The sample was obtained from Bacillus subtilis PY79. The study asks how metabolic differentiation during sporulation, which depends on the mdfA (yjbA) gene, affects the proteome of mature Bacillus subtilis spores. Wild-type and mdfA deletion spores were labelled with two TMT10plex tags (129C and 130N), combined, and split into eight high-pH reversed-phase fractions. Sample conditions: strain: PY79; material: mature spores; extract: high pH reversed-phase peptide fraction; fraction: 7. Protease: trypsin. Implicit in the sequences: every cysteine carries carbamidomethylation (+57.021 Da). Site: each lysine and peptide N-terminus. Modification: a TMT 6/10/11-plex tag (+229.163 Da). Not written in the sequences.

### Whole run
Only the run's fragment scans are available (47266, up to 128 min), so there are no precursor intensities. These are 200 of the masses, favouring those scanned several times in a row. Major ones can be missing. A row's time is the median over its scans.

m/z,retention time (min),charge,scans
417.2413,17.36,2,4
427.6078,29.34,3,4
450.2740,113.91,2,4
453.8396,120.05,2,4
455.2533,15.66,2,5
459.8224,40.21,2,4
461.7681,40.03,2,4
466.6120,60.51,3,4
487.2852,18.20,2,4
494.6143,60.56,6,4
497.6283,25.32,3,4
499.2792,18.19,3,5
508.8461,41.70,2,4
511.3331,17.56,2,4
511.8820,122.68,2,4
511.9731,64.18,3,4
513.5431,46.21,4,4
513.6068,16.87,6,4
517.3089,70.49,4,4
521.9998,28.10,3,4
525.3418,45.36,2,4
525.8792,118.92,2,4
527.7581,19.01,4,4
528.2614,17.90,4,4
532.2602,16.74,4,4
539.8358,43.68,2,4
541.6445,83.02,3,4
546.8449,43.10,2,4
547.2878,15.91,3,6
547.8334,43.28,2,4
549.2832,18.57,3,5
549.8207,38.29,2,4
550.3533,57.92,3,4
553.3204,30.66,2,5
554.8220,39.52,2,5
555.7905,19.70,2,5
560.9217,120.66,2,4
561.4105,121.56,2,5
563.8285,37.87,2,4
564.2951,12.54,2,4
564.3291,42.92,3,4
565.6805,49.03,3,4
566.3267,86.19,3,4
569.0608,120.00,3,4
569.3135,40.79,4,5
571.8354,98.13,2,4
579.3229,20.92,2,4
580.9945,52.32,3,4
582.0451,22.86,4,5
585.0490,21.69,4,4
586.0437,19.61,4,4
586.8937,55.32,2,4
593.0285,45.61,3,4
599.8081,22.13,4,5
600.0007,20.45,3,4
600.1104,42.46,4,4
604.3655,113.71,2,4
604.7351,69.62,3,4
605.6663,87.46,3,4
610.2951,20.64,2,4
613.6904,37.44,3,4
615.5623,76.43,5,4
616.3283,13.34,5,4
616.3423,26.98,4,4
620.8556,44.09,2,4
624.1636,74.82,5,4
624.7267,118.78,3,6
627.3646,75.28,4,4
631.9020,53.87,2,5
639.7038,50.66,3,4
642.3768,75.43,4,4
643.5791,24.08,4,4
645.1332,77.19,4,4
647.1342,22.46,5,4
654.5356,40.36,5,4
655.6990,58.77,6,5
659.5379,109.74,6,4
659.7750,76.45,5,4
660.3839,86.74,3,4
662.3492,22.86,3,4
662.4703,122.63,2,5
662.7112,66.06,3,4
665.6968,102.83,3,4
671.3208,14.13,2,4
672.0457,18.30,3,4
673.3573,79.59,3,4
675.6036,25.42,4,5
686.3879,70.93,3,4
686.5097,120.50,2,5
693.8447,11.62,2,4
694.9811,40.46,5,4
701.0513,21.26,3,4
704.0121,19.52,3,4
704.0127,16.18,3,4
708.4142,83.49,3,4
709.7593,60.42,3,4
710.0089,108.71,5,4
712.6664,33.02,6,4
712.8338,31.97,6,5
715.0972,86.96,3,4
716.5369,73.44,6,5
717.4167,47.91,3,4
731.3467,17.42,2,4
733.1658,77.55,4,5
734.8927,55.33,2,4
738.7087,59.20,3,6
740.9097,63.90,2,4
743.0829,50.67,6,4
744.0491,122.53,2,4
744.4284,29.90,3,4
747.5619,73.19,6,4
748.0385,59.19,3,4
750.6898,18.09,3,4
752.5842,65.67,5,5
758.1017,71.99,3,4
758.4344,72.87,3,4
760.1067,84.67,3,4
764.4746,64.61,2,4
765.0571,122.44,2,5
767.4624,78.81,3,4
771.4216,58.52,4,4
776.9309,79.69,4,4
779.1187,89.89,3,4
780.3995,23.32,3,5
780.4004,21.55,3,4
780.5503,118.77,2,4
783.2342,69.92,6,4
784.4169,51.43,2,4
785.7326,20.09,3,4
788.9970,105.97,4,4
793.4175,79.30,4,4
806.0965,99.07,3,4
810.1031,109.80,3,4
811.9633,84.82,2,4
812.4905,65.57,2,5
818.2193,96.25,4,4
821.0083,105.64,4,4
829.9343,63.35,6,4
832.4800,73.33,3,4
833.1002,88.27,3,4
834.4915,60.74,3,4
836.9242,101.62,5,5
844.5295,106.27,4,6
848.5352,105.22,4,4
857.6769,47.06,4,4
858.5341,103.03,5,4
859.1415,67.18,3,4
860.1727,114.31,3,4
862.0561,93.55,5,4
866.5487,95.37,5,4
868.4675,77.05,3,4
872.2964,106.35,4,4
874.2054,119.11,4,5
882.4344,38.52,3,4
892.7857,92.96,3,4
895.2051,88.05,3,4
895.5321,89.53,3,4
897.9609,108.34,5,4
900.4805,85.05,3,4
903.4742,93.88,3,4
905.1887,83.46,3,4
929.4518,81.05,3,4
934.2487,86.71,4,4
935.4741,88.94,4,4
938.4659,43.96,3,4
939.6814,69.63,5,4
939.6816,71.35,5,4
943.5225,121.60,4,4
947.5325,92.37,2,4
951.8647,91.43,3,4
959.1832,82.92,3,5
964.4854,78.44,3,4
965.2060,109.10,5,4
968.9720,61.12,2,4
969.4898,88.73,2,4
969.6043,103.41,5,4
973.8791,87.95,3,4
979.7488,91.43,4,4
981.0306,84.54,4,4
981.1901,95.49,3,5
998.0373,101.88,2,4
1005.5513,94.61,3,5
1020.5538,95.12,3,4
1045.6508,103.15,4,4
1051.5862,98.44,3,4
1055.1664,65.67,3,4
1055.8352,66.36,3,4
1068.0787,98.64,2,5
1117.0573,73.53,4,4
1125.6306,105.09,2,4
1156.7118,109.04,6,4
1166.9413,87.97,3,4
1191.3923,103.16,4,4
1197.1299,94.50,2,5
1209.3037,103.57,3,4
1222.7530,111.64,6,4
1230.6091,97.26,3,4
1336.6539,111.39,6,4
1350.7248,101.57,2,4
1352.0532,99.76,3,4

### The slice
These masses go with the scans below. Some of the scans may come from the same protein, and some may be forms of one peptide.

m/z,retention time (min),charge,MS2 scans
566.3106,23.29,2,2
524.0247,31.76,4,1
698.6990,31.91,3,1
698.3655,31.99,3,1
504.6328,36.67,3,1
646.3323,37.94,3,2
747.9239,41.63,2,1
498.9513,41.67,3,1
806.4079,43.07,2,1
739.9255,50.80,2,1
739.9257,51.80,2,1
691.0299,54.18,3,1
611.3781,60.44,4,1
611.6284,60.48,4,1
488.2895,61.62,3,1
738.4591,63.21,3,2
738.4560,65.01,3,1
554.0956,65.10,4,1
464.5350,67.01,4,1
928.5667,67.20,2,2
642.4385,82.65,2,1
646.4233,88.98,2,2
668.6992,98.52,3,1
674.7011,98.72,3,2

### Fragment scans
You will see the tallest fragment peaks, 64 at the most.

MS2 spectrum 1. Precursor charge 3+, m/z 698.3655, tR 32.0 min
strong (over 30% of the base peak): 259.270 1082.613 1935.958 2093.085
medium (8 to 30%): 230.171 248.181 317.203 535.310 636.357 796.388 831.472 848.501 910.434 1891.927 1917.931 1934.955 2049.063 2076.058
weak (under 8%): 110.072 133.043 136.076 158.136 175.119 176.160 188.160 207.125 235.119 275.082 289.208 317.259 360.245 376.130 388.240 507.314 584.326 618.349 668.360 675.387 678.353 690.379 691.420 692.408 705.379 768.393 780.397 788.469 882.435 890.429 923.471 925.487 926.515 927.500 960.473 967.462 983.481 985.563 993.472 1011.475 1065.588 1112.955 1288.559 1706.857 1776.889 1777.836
Fragment annotation: 2093.09 -> prec, 1082.61 -> y(7), 230.17 -> whole tag, 535.31 -> b(3), 910.43 -> b(6), 636.36 -> b(4), 796.39 -> b(5), 848.50 -> y(5), 831.47 -> y(5)-NH3, 317.20 -> b(1), 388.24 -> b(2), 1065.59 -> y(7)-NH3, 1011.48 -> b(7), 175.12 -> y(1), 983.48 -> a(7), 1776.89 -> y(13), 985.56 -> y(6), 110.07 -> imm H, 692.41 -> y(3), 768.39 -> a(5), 289.21 -> a(1), 882.44 -> a(6), 618.35 -> b(4)-H2O, 133.04 -> imm C(cam), 675.39 -> y(3)-NH3, 507.31 -> a(3), 360.25 -> a(2), 376.13 -> internal-TCN, 993.47 -> b(7)-H2O
Possible sequences:
- SAFTCNTPHGVCKR	very high

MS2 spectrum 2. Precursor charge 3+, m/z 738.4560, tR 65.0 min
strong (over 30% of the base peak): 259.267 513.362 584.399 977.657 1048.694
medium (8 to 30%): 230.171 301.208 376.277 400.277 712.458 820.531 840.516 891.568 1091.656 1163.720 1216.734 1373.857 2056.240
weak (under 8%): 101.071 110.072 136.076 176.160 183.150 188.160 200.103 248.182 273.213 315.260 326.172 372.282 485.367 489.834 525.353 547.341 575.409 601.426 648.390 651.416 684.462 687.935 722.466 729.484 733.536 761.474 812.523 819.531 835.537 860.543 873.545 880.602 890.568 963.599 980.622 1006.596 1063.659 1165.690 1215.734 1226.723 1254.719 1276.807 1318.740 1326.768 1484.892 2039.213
Fragment annotation: 1048.69 -> y(5), 977.66 -> y(4), 584.40 -> b(4), 513.36 -> b(3), 230.17 -> whole tag, 400.28 -> b(2), 712.46 -> b(5), 840.52 -> b(6), 1373.86 -> y(8), 301.21 -> b(1), 1163.72 -> y(6), 376.28 -> y(1), 372.28 -> a(2), 733.54 -> y(2), 684.46 -> a(5), 326.17 -> internal-PIN[Deamidated], 101.07 -> imm Q, 273.21 -> a(1), 485.37 -> a(3), 812.52 -> a(6), 200.10 -> internal-AQ, 1484.89 -> y(9)-NH3, 1165.69 -> b(9), 880.60 -> y(3), 1276.81 -> y(7)
Possible sequences:
- AVIAQQPIN[Deamidated]APFKK	very high

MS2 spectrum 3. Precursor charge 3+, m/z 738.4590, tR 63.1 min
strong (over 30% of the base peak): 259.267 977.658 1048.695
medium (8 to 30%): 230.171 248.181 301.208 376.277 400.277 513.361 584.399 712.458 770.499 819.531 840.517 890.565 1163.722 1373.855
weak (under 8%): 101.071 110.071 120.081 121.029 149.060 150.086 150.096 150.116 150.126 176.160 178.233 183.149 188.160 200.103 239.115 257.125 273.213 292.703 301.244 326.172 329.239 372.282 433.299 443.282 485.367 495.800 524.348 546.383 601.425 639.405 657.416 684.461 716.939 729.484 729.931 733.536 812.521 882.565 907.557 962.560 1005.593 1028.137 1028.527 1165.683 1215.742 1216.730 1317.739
Same precursor as scan 2, but 2 min earlier. Shared peaks include that scan's b(6), b(9), y(1), y(2), y(4), y(5), y(6) and y(8).
Fragment annotation: 1048.70 -> y(5), 977.66 -> y(4), 230.17 -> whole tag, 513.36 -> b(3), 840.52 -> b(6), 400.28 -> b(2), 712.46 -> b(5), 584.40 -> b(4), 1163.72 -> y(6), 376.28 -> y(1), 301.21 -> b(1), 1373.86 -> y(8), 1165.68 -> b(9), 372.28 -> a(2), 907.56 -> y(12)^2, 684.46 -> a(5), 485.37 -> a(3), 273.21 -> a(1), 812.52 -> a(6), 101.07 -> imm Q, 200.10 -> internal-AQ, 326.17 -> internal-PIN[Deamidated], 257.13 -> internal-QQ, 120.08 -> imm F, 733.54 -> y(2)
Possible sequences:
- AVIAQQPIN[Deamidated]APFKK	very high

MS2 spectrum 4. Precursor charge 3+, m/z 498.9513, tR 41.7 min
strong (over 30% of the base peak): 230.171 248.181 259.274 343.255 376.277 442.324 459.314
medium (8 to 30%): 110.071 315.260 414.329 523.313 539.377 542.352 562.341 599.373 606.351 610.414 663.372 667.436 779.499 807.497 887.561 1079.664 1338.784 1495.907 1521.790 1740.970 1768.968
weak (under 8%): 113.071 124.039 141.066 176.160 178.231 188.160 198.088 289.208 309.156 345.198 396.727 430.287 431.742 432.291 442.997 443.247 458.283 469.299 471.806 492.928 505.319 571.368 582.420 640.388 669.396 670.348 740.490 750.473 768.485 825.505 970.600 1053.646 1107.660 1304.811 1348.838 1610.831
Fragment annotation: 442.32 -> b(2), 376.28 -> y(1), 230.17 -> whole tag, 343.26 -> b(1), 459.31 -> y(2)-CH4SO, 610.41 -> b(4), 523.31 -> y(2), 667.44 -> b(5), 663.37 -> y(4)-CH4SO, 315.26 -> a(1), 606.35 -> y(3)-CH4SO, 414.33 -> a(2), 539.38 -> b(3), 807.50 -> b(7)-H2O, 825.51 -> b(7), 582.42 -> a(4), 750.47 -> b(6)-H2O, 670.35 -> y(3), 768.49 -> b(6), 740.49 -> a(6)
Possible sequences:
- LVPAGTGM[Oxidation]M[Oxidation]K	very high

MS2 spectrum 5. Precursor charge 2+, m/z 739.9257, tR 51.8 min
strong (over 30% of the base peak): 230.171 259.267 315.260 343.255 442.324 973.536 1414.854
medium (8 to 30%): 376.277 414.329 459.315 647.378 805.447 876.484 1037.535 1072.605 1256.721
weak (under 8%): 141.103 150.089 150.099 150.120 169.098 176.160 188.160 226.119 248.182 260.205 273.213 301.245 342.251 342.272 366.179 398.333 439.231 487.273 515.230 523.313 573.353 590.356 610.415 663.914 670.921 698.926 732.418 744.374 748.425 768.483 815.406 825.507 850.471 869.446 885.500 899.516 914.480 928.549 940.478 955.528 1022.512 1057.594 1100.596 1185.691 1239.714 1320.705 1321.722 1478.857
Compared with scan 4, this peptide measures about 16.00 Da lighter. Shared peaks include that scan's b(1), b(2), b(4), b(6), b(7), y(1) and y(2).
Fragment annotation: 973.54 -> y(8)-CH4SO, 343.26 -> b(1), 230.17 -> whole tag, 442.32 -> b(2), 315.26 -> a(1), 414.33 -> a(2), 805.45 -> y(6)-CH4SO, 1072.61 -> y(9)-CH4SO, 1037.54 -> y(8), 459.32 -> y(2)-CH4SO, 376.28 -> y(1), 647.38 -> y(4)-CH4SO, 876.48 -> y(7)-CH4SO, 1478.86 -> prec, 748.43 -> y(5)-CH4SO, 610.42 -> b(4), 590.36 -> y(3)-CH4SO, 825.51 -> b(7), 869.45 -> y(6), 515.23 -> internal-PAGTGM, 768.48 -> b(6), 226.12 -> internal-PAG, 523.31 -> y(2), 940.48 -> y(7)
Possible sequences:
- LVPAGTGMM[Oxidation]K	high
- LVPAGTGM[Oxidation]MK	very low
Too few site-determining ions to place the modification firmly.

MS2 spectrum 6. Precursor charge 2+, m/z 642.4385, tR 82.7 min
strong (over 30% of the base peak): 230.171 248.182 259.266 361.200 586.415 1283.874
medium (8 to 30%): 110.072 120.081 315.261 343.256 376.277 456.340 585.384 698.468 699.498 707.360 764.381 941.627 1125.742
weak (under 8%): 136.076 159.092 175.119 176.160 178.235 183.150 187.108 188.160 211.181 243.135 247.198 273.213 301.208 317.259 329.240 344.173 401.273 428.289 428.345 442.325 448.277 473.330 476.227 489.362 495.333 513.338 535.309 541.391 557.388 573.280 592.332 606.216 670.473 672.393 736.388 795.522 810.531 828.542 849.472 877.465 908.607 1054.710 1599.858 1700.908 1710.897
Fragment annotation: 1283.87 -> prec, 230.17 -> whole tag, 586.42 -> y(3), 585.38 -> b(3), 376.28 -> y(1), 343.26 -> b(1), 698.47 -> b(4), 315.26 -> a(1), 941.63 -> y(6), 699.50 -> y(4), 456.34 -> b(2), 828.54 -> y(5), 557.39 -> a(3), 670.47 -> a(4), 489.36 -> y(2), 428.35 -> a(2), 908.61 -> b(6), 795.52 -> b(5), 810.53 -> y(5)-H2O
Possible sequences:
- IIELPIK	very high

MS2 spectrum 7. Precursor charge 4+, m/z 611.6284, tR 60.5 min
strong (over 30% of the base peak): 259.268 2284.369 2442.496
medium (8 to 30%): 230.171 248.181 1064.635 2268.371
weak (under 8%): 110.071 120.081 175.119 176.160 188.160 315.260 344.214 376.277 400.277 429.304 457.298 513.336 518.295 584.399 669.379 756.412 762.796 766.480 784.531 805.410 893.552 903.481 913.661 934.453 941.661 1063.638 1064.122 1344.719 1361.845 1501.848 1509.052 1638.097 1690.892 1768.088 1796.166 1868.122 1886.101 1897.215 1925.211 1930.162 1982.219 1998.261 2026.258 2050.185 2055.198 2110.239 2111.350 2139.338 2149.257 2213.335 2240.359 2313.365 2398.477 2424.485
Fragment annotation: 2442.50 -> prec, 230.17 -> whole tag, 2268.37 -> b(15), 1501.85 -> y(11), 1925.21 -> b(12), 2026.26 -> b(13), 941.66 -> b(5), 175.12 -> y(1), 1998.26 -> a(13), 1638.10 -> b(9), 1897.22 -> a(12), 2139.34 -> b(14), 805.41 -> y(7), 2111.35 -> a(14), 584.40 -> b(4), 1509.05 -> b(8), 400.28 -> b(2), 518.30 -> y(4), 913.66 -> a(5), 934.45 -> y(8), 1796.17 -> b(11)
Possible sequences:
- GILAKPLKEGTETIER via the M+1 peak	high

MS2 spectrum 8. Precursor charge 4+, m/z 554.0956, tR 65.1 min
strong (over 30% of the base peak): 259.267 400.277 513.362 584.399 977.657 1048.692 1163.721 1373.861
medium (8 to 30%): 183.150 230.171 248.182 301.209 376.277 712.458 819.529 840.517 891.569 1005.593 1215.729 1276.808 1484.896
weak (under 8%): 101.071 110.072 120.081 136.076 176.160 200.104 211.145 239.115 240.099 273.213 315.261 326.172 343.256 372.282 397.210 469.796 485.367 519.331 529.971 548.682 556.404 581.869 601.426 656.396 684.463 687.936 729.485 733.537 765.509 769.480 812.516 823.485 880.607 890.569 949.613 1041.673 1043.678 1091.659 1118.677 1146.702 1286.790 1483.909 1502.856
The same neutral mass as scan 3, in a different charge state, but 2 min later. Shared peaks include that scan's b(5), b(6), y(1), y(2), y(4), y(5), y(6) and y(8).
Fragment annotation: 1048.69 -> y(5), 977.66 -> y(4), 1163.72 -> y(6), 513.36 -> b(3), 584.40 -> b(4), 1373.86 -> y(8), 400.28 -> b(2), 712.46 -> b(5), 230.17 -> whole tag, 1276.81 -> y(7), 376.28 -> y(1), 840.52 -> b(6), 183.15 -> internal-PI-CO, 301.21 -> b(1), 1484.90 -> y(9)-NH3, 101.07 -> imm Q, 880.61 -> y(3), 200.10 -> internal-AQ, 372.28 -> a(2), 684.46 -> a(5), 326.17 -> internal-PIN[Deamidated], 485.37 -> a(3), 733.54 -> y(2), 1146.70 -> y(6)-NH3, 211.15 -> internal-PI, 823.49 -> b(6)-NH3, 273.21 -> a(1), 120.08 -> imm F, 397.21 -> internal-PIN[Deamidated]A, 556.40 -> a(4)
Possible sequences:
- AVIAQQPIN[Deamidated]APFKK	very high

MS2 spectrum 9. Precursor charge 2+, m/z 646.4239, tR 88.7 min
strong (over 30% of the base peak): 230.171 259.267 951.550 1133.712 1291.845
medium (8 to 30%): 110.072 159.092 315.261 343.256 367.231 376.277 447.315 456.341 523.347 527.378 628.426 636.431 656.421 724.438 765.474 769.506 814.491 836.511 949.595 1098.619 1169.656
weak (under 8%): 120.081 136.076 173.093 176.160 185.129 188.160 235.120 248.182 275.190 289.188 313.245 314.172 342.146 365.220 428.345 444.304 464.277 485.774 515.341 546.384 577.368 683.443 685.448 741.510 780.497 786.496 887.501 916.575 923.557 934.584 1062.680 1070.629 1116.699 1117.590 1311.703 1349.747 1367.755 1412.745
Fragment annotation: 1291.85 -> prec, 230.17 -> whole tag, 656.42 -> b(4), 343.26 -> b(1), 949.60 -> y(6), 315.26 -> a(1), 836.51 -> y(5), 376.28 -> y(1), 523.35 -> y(2), 456.34 -> b(2), 769.51 -> b(5), 636.43 -> y(3), 527.38 -> b(3), 765.47 -> y(4), 628.43 -> a(4), 120.08 -> imm F, 916.58 -> b(6), 314.17 -> internal-IAE, 741.51 -> a(5), 428.35 -> a(2)
Possible sequences:
- IIAEIFK	very high

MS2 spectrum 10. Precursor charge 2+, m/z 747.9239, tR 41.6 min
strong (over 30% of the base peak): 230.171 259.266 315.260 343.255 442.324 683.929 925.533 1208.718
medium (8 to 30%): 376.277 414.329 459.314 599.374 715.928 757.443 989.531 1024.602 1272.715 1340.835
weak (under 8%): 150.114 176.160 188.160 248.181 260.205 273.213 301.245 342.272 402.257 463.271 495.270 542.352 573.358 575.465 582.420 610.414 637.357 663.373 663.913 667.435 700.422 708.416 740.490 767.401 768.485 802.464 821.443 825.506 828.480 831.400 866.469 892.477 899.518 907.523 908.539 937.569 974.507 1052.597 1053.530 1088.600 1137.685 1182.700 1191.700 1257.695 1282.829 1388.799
Same neutral mass as scan 4, at another charge and at about the same time. The peaks in common include that scan's b(1), b(2), b(4), b(5), b(6), b(7) and y(1).
Fragment annotation: 343.26 -> b(1), 442.32 -> b(2), 230.17 -> whole tag, 315.26 -> a(1), 989.53 -> y(8)-CH4SO, 414.33 -> a(2), 715.93 -> prec-CH4SO^2, 376.28 -> y(1), 459.31 -> y(2)-CH4SO, 821.44 -> y(6)-CH4SO, 1088.60 -> y(9)-CH4SO, 610.41 -> b(4), 825.51 -> b(7), 908.54 -> b(8)-CH4SO, 892.48 -> y(7)-CH4SO, 663.37 -> y(4)-CH4SO, 1053.53 -> y(8), 582.42 -> a(4), 667.44 -> b(5), 768.49 -> b(6), 740.49 -> a(6)
Possible sequences:
- LVPAGTGM[Oxidation]M[Oxidation]K	very high

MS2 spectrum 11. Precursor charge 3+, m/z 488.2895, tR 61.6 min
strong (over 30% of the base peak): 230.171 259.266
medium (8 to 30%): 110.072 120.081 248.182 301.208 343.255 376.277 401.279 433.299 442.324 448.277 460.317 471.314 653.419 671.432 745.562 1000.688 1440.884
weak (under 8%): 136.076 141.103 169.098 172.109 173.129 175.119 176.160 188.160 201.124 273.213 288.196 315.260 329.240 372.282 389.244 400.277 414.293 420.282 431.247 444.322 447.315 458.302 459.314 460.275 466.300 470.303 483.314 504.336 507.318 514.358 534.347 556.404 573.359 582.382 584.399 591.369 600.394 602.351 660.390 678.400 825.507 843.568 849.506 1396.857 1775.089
Against scan 5, the neutral mass is about 15.99 Da lighter. Recurring here: scan 5's b(1), b(2), b(7) and y(1). Shifted by that mass: scan 5's y(2) to 507.32.
Fragment annotation: 230.17 -> whole tag, 376.28 -> y(1), 442.32 -> b(2), 343.26 -> b(1), 507.32 -> y(2), 315.26 -> a(1), 825.51 -> b(7)
Possible sequences:
- LVPAGTGMMK	high

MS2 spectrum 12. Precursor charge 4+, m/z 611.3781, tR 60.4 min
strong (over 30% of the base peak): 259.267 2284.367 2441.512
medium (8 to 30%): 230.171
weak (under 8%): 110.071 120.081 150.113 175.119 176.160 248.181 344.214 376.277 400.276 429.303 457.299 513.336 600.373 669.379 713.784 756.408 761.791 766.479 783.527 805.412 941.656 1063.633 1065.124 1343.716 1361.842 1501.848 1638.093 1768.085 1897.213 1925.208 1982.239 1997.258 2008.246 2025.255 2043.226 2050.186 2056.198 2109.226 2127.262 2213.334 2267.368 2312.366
Fragment annotation: 230.17 -> whole tag, 1501.85 -> y(11), 1925.21 -> b(12), 175.12 -> y(1), 941.66 -> b(5), 2008.25 -> b(13)-H2O, 1897.21 -> a(12), 805.41 -> y(7), 1638.09 -> b(9), 400.28 -> b(2), 713.78 -> b(14)^3, 2043.23 -> y(14)
Possible sequences:
- GILAKPLKEGTETIER	high

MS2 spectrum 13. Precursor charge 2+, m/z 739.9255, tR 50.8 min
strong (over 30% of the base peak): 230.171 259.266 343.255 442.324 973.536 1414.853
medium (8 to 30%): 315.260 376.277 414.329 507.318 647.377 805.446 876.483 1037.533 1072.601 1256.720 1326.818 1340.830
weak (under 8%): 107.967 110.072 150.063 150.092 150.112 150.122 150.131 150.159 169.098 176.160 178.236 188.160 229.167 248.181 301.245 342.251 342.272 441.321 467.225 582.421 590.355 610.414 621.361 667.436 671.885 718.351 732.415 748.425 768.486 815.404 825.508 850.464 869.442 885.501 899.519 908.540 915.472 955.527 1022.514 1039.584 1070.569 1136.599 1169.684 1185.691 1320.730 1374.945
The same precursor as scan 5. A modification may sit on another residue here, which would move the fragments between the two sites. Shared peaks include scan 5's b(1), b(2), b(4), b(6), b(7), y(1), y(6) and y(8).
Fragment annotation: 973.54 -> y(8)-CH4SO, 343.26 -> b(1), 442.32 -> b(2), 230.17 -> whole tag, 315.26 -> a(1), 414.33 -> a(2), 1072.60 -> y(9)-CH4SO, 805.45 -> y(6)-CH4SO, 1037.53 -> y(8), 376.28 -> y(1), 876.48 -> y(7)-CH4SO, 647.38 -> y(4)-CH4SO, 507.32 -> y(2), 590.36 -> y(3)-CH4SO, 610.41 -> b(4), 748.43 -> y(5)-CH4SO, 825.51 -> b(7), 1136.60 -> y(9), 768.49 -> b(6), 869.44 -> y(6), 908.54 -> b(8)-CH4SO, 667.44 -> b(5), 1039.58 -> b(9)-CH4SO, 582.42 -> a(4)
Possible sequences:
- LVPAGTGM[Oxidation]MK	very high

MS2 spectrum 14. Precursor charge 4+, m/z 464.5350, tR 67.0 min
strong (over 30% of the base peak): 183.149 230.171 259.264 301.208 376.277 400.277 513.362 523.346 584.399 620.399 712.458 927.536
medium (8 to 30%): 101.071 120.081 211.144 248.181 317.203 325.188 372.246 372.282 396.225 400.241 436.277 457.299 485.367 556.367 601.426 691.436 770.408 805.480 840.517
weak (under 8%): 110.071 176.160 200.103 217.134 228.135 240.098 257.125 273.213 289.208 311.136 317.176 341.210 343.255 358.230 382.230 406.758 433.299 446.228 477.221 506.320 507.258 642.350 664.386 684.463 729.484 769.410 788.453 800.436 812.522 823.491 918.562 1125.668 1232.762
Compared with scan 2, the neutral mass is about 358.24 Da lighter. The peaks in common include scan 2's b(1), b(2), b(3), b(4), b(5), b(6) and y(1). Moved by the same mass: scan 2's y(6) to 805.48 (y(5) here), y(7) to 918.56 (y(6) here).
Fragment annotation: 620.40 -> y(3), 513.36 -> b(3), 400.28 -> b(2), 584.40 -> b(4), 523.35 -> y(2), 376.28 -> y(1), 230.17 -> whole tag, 301.21 -> b(1), 183.15 -> internal-PI-CO, 712.46 -> b(5), 840.52 -> b(6), 325.19 -> internal-PIN, 805.48 -> y(5), 691.44 -> y(4), 372.28 -> a(2), 101.07 -> imm Q, 211.14 -> internal-PI, 396.23 -> internal-PINA, 120.08 -> imm F, 485.37 -> a(3), 200.10 -> internal-AQ, 273.21 -> a(1), 257.13 -> internal-QQ, 823.49 -> b(6)-NH3, 684.46 -> a(5), 788.45 -> y(5)-NH3, 506.32 -> y(2)-NH3, 812.52 -> a(6), 228.14 -> internal-IN, 918.56 -> y(6)
Possible sequences:
- AVIAQQPINAPFK	very high

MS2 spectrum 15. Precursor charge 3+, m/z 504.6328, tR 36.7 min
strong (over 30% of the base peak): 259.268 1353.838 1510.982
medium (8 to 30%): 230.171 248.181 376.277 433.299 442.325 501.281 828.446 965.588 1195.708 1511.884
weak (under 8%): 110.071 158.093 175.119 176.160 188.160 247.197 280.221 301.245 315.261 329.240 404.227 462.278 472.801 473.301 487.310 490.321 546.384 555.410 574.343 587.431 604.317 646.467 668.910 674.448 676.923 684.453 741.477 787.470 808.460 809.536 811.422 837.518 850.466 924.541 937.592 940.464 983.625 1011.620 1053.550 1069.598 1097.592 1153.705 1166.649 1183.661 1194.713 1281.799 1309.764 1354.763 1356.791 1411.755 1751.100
Fragment annotation: 1511.88 -> prec, 230.17 -> whole tag, 501.28 -> y(5), 828.45 -> y(8), 442.33 -> b(2), 555.41 -> b(3), 329.24 -> b(1), 1183.66 -> y(11), 684.45 -> b(4), 940.46 -> y(9)-NH3, 175.12 -> y(1), 811.42 -> y(8)-NH3, 1011.62 -> b(7), 301.25 -> a(1), 1053.55 -> y(10)-NH3, 404.23 -> y(4), 741.48 -> b(5), 983.63 -> a(7), 158.09 -> y(1)-NH3
Possible sequences:
- VLLEGNRPATGR	very high

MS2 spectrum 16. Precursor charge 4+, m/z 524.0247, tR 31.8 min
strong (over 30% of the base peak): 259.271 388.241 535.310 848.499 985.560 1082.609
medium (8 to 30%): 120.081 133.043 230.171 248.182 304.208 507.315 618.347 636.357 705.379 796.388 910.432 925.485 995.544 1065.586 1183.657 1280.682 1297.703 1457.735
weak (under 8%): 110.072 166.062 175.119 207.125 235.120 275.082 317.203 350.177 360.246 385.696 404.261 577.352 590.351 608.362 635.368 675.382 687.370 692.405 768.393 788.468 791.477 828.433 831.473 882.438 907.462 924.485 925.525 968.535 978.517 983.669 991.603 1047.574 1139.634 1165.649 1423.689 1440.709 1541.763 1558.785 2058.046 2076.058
The same neutral mass as scan 1, at another charge and at about the same time. Recurring here: that scan's b(4), b(5), b(6), y(1), y(3), y(5), y(6) and y(7).
Fragment annotation: 1082.61 -> y(7), 985.56 -> y(6), 535.31 -> b(3), 848.50 -> y(5), 388.24 -> b(2), 636.36 -> b(4), 618.35 -> b(4)-H2O, 1297.70 -> y(9), 1183.66 -> y(8), 120.08 -> imm F, 796.39 -> b(5), 133.04 -> imm C(cam), 230.17 -> whole tag, 910.43 -> b(6), 507.32 -> a(3), 1280.68 -> y(9)-NH3, 1457.74 -> y(10), 1065.59 -> y(7)-NH3, 968.54 -> y(6)-NH3, 1440.71 -> y(10)-NH3, 831.47 -> y(5)-NH3, 235.12 -> internal-PH, 110.07 -> imm H, 608.36 -> a(4), 1165.65 -> y(8)-H2O, 768.39 -> a(5), 360.25 -> a(2), 317.20 -> b(1), 175.12 -> y(1), 1541.76 -> y(11)-NH3, 692.41 -> y(3), 1558.79 -> y(11), 791.48 -> y(4), 275.08 -> internal-CN, 882.44 -> a(6), 207.13 -> internal-PH-CO, 675.38 -> y(3)-NH3
Possible sequences:
- SAFTCNTPHGVCKR	very high

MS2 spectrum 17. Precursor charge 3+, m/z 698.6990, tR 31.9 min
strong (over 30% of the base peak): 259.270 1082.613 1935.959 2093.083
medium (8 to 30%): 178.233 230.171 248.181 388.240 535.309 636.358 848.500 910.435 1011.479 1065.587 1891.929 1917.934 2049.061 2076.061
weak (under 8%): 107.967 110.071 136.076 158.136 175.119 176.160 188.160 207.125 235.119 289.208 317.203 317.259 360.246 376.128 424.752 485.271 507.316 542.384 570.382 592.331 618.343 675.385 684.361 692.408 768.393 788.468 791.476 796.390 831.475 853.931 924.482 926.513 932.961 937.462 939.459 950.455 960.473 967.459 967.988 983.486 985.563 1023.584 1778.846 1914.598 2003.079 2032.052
Fragment annotation: 2093.08 -> prec, 1082.61 -> y(7), 230.17 -> whole tag, 848.50 -> y(5), 535.31 -> b(3), 910.44 -> b(6), 636.36 -> b(4), 388.24 -> b(2), 1065.59 -> y(7)-NH3, 1011.48 -> b(7), 985.56 -> y(6), 317.20 -> b(1), 831.48 -> y(5)-NH3, 796.39 -> b(5), 175.12 -> y(1), 692.41 -> y(3), 289.21 -> a(1), 360.25 -> a(2), 507.32 -> a(3), 675.39 -> y(3)-NH3, 768.39 -> a(5), 592.33 -> y(8)^2, 376.13 -> internal-TCN, 791.48 -> y(4), 110.07 -> imm H, 983.49 -> a(7), 618.34 -> b(4)-H2O, 424.75 -> y(5)^2
Possible sequences:
- SAFTCNTPHGVCKR via the M+1 peak	very high

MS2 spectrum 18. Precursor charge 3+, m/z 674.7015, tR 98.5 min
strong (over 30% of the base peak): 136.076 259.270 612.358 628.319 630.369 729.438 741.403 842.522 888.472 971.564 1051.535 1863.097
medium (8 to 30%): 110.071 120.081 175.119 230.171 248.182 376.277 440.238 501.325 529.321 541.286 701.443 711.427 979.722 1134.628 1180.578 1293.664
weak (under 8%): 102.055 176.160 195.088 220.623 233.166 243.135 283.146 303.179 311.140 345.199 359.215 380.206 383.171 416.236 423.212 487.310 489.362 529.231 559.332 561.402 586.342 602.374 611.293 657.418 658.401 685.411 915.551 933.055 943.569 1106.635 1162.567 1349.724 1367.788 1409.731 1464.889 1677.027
Fragment annotation: 729.44 -> b(5), 630.37 -> b(4), 971.56 -> b(7), 628.32 -> y(6), 741.40 -> y(7), 888.47 -> y(8), 136.08 -> imm Y, 842.52 -> b(6), 612.36 -> b(4)-H2O, 1051.54 -> y(9), 230.17 -> whole tag, 711.43 -> b(5)-H2O, 120.08 -> imm F, 529.32 -> b(3), 1180.58 -> y(10), 701.44 -> a(5), 1134.63 -> b(8), 110.07 -> imm H, 541.29 -> y(5), 175.12 -> y(1), 501.33 -> a(3), 440.24 -> y(4), 1293.66 -> y(11), 602.37 -> a(4), 943.57 -> a(7), 243.14 -> internal-LE, 303.18 -> y(3), 1162.57 -> y(10)-H2O, 423.21 -> y(4)-NH3, 416.24 -> b(2), 102.06 -> imm E, 283.15 -> internal-YF-CO, 359.22 -> b(1), 1106.64 -> a(8), 195.09 -> internal-HG, 220.62 -> y(4)^2, 311.14 -> internal-YF, 611.29 -> y(6)-NH3, 383.17 -> internal-STHG
Possible sequences:
- EGLTVLEYFISTHGAR	very high

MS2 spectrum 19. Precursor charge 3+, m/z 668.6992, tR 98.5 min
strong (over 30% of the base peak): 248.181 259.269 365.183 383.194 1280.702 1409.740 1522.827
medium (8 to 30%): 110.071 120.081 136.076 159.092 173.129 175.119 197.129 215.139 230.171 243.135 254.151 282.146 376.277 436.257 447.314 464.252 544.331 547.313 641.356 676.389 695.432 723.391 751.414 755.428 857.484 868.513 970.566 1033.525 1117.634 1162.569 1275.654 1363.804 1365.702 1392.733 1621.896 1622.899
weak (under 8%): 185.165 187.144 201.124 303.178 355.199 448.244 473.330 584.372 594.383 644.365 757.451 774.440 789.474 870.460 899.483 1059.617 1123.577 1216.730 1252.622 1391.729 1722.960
Fragment annotation: 230.17 -> whole tag, 1275.65 -> y(11), 136.08 -> imm Y, 120.08 -> imm F, 175.12 -> y(1), 1033.53 -> y(9), 1162.57 -> y(10), 110.07 -> imm H, 723.39 -> y(7), 870.46 -> y(8), 303.18 -> y(3)
Possible sequences:
- EGLTVLEYFIS[Dehydrated]THGAR	very low
- EGLTVLEYFIST[Dehydrated]HGAR	very low
Too few site-determining ions to place the modification firmly.

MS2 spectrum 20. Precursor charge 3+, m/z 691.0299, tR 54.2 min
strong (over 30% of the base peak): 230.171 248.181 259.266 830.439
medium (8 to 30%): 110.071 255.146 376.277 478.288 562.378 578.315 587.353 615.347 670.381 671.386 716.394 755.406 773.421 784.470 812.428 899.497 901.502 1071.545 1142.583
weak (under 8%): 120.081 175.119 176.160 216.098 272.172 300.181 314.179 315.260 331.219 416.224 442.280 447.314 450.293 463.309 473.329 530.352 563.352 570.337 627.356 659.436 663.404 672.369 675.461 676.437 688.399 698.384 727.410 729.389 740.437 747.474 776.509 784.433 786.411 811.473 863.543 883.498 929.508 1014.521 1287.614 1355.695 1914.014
Fragment annotation: 830.44 -> b(6), 230.17 -> whole tag, 478.29 -> b(2), 615.35 -> b(3), 110.07 -> imm H, 1071.55 -> y(10), 1142.58 -> y(11), 784.47 -> y(7), 587.35 -> a(3), 755.41 -> b(5)-H2O, 899.50 -> y(8), 773.42 -> b(5), 812.43 -> b(6)-H2O, 716.39 -> b(4), 671.39 -> y(6), 255.15 -> y(2)-NH3, 331.22 -> b(1), 272.17 -> y(2), 698.38 -> b(4)-H2O, 1287.61 -> b(11), 450.29 -> a(2), 929.51 -> b(7), 216.10 -> internal-TGG, 442.28 -> y(4), 570.34 -> y(5), 1355.70 -> y(14), 688.40 -> a(4), 175.12 -> y(1), 1014.52 -> y(9), 120.08 -> imm F
Possible sequences:
- TFHTGGVAGDDITQGLPR	very high

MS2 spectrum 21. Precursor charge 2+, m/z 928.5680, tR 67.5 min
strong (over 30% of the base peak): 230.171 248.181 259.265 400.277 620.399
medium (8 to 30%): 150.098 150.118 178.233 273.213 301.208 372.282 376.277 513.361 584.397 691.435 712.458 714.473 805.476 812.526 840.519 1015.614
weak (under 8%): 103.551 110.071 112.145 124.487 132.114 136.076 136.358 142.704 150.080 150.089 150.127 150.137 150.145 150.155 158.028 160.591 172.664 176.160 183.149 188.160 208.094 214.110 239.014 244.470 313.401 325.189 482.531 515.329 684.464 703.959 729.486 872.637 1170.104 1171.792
Fragment annotation: 620.40 -> y(3), 400.28 -> b(2), 230.17 -> whole tag, 513.36 -> b(3), 301.21 -> b(1), 584.40 -> b(4), 712.46 -> b(5), 840.52 -> b(6), 376.28 -> y(1), 1015.61 -> y(7), 805.48 -> y(5), 812.53 -> a(6), 691.44 -> y(4), 372.28 -> a(2), 273.21 -> a(1), 325.19 -> internal-PIN, 684.46 -> a(5)
Possible sequences:
- AVIAQQPINAPFK via the M+1 peak	very high

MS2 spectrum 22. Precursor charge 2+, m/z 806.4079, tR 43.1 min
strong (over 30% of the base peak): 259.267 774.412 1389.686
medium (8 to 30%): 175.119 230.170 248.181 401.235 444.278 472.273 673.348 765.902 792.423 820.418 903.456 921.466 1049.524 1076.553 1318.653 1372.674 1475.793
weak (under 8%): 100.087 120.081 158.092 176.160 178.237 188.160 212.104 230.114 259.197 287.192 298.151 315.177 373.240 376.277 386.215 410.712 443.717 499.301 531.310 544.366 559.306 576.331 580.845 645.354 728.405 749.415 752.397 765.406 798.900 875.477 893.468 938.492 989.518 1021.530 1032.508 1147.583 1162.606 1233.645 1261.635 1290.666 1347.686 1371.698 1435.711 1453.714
Fragment annotation: 774.41 -> prec-CH4SO^2, 1049.52 -> b(8), 673.35 -> b(5), 230.17 -> whole tag, 820.42 -> b(6), 903.46 -> b(7)-H2O, 175.12 -> y(1), 792.42 -> a(6), 921.47 -> b(7), 401.24 -> b(2), 444.28 -> a(3), 472.27 -> b(3), 1076.55 -> y(10)-CH4SO, 373.24 -> a(2), 1233.65 -> b(10), 120.08 -> imm F, 287.19 -> b(1), 1162.61 -> b(9), 559.31 -> b(4), 645.35 -> a(5), 1021.53 -> a(8), 158.09 -> y(1)-NH3, 1147.58 -> y(11)-CH4SO, 728.41 -> y(7)-CH4SO, 875.48 -> y(8)-CH4SO, 386.22 -> y(4)-CH4SO, 989.52 -> y(9)-CH4SO, 259.20 -> a(1), 531.31 -> a(4), 1261.64 -> y(12)-CH4SO, 499.30 -> y(5)-CH4SO, 315.18 -> y(3)-CH4SO, 893.47 -> a(7), 1290.67 -> b(11)
Possible sequences:
- GNASNFTQLAGM[Oxidation]R	very high

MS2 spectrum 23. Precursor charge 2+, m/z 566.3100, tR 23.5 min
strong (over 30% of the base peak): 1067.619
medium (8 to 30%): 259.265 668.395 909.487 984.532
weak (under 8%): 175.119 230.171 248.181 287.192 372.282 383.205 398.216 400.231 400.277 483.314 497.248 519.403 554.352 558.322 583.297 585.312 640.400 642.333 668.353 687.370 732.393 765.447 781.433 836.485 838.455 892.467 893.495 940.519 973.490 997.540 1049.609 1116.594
Fragment annotation: 668.40 -> b(5)-CH4SO, 372.28 -> a(2), 230.17 -> whole tag, 732.39 -> b(5), 175.12 -> y(1), 585.31 -> y(6), 554.35 -> b(4)-CH4SO, 383.21 -> y(4)-NH3, 400.28 -> b(2), 400.23 -> y(4), 836.49 -> b(7)-CH4SO, 483.31 -> b(3)-CH4SO, 287.19 -> b(1), 781.43 -> y(8)-CH4SO, 668.35 -> y(7)-CH4SO, 497.25 -> y(5)-NH3, 765.45 -> b(6)-CH4SO
Possible sequences:
- GLM[Oxidation]ANPAGR	high

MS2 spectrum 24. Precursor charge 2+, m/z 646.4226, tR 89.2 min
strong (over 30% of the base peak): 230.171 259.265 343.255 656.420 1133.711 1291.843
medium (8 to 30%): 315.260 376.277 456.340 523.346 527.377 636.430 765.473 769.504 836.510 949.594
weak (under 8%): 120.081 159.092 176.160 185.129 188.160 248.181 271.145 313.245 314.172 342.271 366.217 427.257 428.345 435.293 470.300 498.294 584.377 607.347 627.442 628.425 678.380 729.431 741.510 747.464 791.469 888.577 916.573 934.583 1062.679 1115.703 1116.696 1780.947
Same precursor as scan 9. Shared peaks include that scan's b(5), b(6), y(1), y(2), y(3), y(4), y(5) and y(6).
Fragment annotation: 1291.84 -> prec, 230.17 -> whole tag, 656.42 -> b(4), 343.26 -> b(1), 949.59 -> y(6), 836.51 -> y(5), 523.35 -> y(2), 315.26 -> a(1), 376.28 -> y(1), 456.34 -> b(2), 769.50 -> b(5), 636.43 -> y(3), 527.38 -> b(3), 765.47 -> y(4), 916.57 -> b(6), 628.43 -> a(4), 314.17 -> internal-IAE, 428.35 -> a(2), 741.51 -> a(5), 185.13 -> internal-IA, 120.08 -> imm F, 747.46 -> y(4)-H2O, 888.58 -> a(6), 427.26 -> internal-IAEI
Possible sequences:
- IIAEIFK	very high

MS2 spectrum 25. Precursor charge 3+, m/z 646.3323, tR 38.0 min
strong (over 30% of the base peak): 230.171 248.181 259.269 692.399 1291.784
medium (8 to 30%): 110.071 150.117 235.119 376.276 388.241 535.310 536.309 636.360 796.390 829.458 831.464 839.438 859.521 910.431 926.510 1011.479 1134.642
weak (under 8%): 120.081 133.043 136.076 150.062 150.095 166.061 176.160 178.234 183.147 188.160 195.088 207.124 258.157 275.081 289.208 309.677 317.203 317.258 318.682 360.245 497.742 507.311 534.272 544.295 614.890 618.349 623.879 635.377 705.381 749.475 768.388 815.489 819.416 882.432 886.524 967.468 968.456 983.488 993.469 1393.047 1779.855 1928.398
Against scan 16, the neutral mass is about 156.09 Da lighter. Shared peaks include scan 16's b(1), b(2), b(3), b(4), b(5) and b(6). Moved by the same mass: that scan's y(3) to 536.31 (y(2) here), y(4) to 635.38 (y(3) here), y(5) to 692.40 (y(4) here), y(6) to 829.46 (y(5) here), y(7) to 926.51 (y(6) here).
Fragment annotation: 692.40 -> y(4), 230.17 -> whole tag, 829.46 -> y(5), 536.31 -> y(2), 926.51 -> y(6), 910.43 -> b(6), 636.36 -> b(4), 796.39 -> b(5), 376.28 -> y(1), 535.31 -> b(3), 110.07 -> imm H, 388.24 -> b(2), 1011.48 -> b(7), 635.38 -> y(3), 882.43 -> a(6), 983.49 -> a(7), 768.39 -> a(5), 133.04 -> imm C(cam), 618.35 -> b(4)-H2O, 317.20 -> b(1), 993.47 -> b(7)-H2O, 120.08 -> imm F, 507.31 -> a(3), 360.25 -> a(2), 309.68 -> y(3)-NH3^2, 289.21 -> a(1)
Possible sequences:
- SAFTCNTPHGVCK	very high

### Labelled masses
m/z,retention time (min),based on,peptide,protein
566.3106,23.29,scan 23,GLM[Oxidation]ANPAGR,rpoC
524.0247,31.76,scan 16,SAFTCNTPHGVCKR,rpoC
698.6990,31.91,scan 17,SAFTCNTPHGVCKR via the M+1 peak,rpoC
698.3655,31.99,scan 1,SAFTCNTPHGVCKR,rpoC
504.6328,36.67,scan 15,VLLEGNRPATGR,rpoC
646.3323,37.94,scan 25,SAFTCNTPHGVCK,rpoC
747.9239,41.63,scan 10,LVPAGTGM[Oxidation]M[Oxidation]K,rpoC
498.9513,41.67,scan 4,LVPAGTGM[Oxidation]M[Oxidation]K,rpoC
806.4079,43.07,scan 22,GNASNFTQLAGM[Oxidation]R,rpoC
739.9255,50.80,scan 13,LVPAGTGM[Oxidation]MK,rpoC
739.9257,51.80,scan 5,LVPAGTGMM[Oxidation]K (site uncertain),rpoC
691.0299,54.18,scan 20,TFHTGGVAGDDITQGLPR,rpoC
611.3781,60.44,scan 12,GILAKPLKEGTETIER,rpoC
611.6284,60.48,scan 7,GILAKPLKEGTETIER via the M+1 peak,rpoC
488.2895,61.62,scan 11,LVPAGTGMMK,rpoC
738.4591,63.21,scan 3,AVIAQQPIN[Deamidated]APFKK,rpoC
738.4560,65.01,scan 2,AVIAQQPIN[Deamidated]APFKK,rpoC
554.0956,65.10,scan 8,AVIAQQPIN[Deamidated]APFKK,rpoC
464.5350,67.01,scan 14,AVIAQQPINAPFK,rpoC
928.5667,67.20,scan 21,AVIAQQPINAPFK via the M+1 peak,rpoC
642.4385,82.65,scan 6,IIELPIK,rpoC
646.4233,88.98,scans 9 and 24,IIAEIFK,rpoC
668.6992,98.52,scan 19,EGLTVLEYFIS[Dehydrated]THGAR (only a guess),"rpoC, if the peptide is right"
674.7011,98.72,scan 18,EGLTVLEYFISTHGAR,rpoC

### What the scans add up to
- Scans 1, 2, 3, 4, 5, 6, 7, 8, 9, 10, 11, 12, 13, 14, 15, 16, 17, 18, 20, 21, 22, 23, 24 and 25: 13 peptides of DNA-directed RNA polymerase subunit beta' (rpoC, P37871). These scans cover residues 604-617, 623-629, 736-764, 769-784, 823-838, 888-901, 938-955, 1106-1117 and 1170-1179 of its 1199 residues. Scan 19 may belong here too.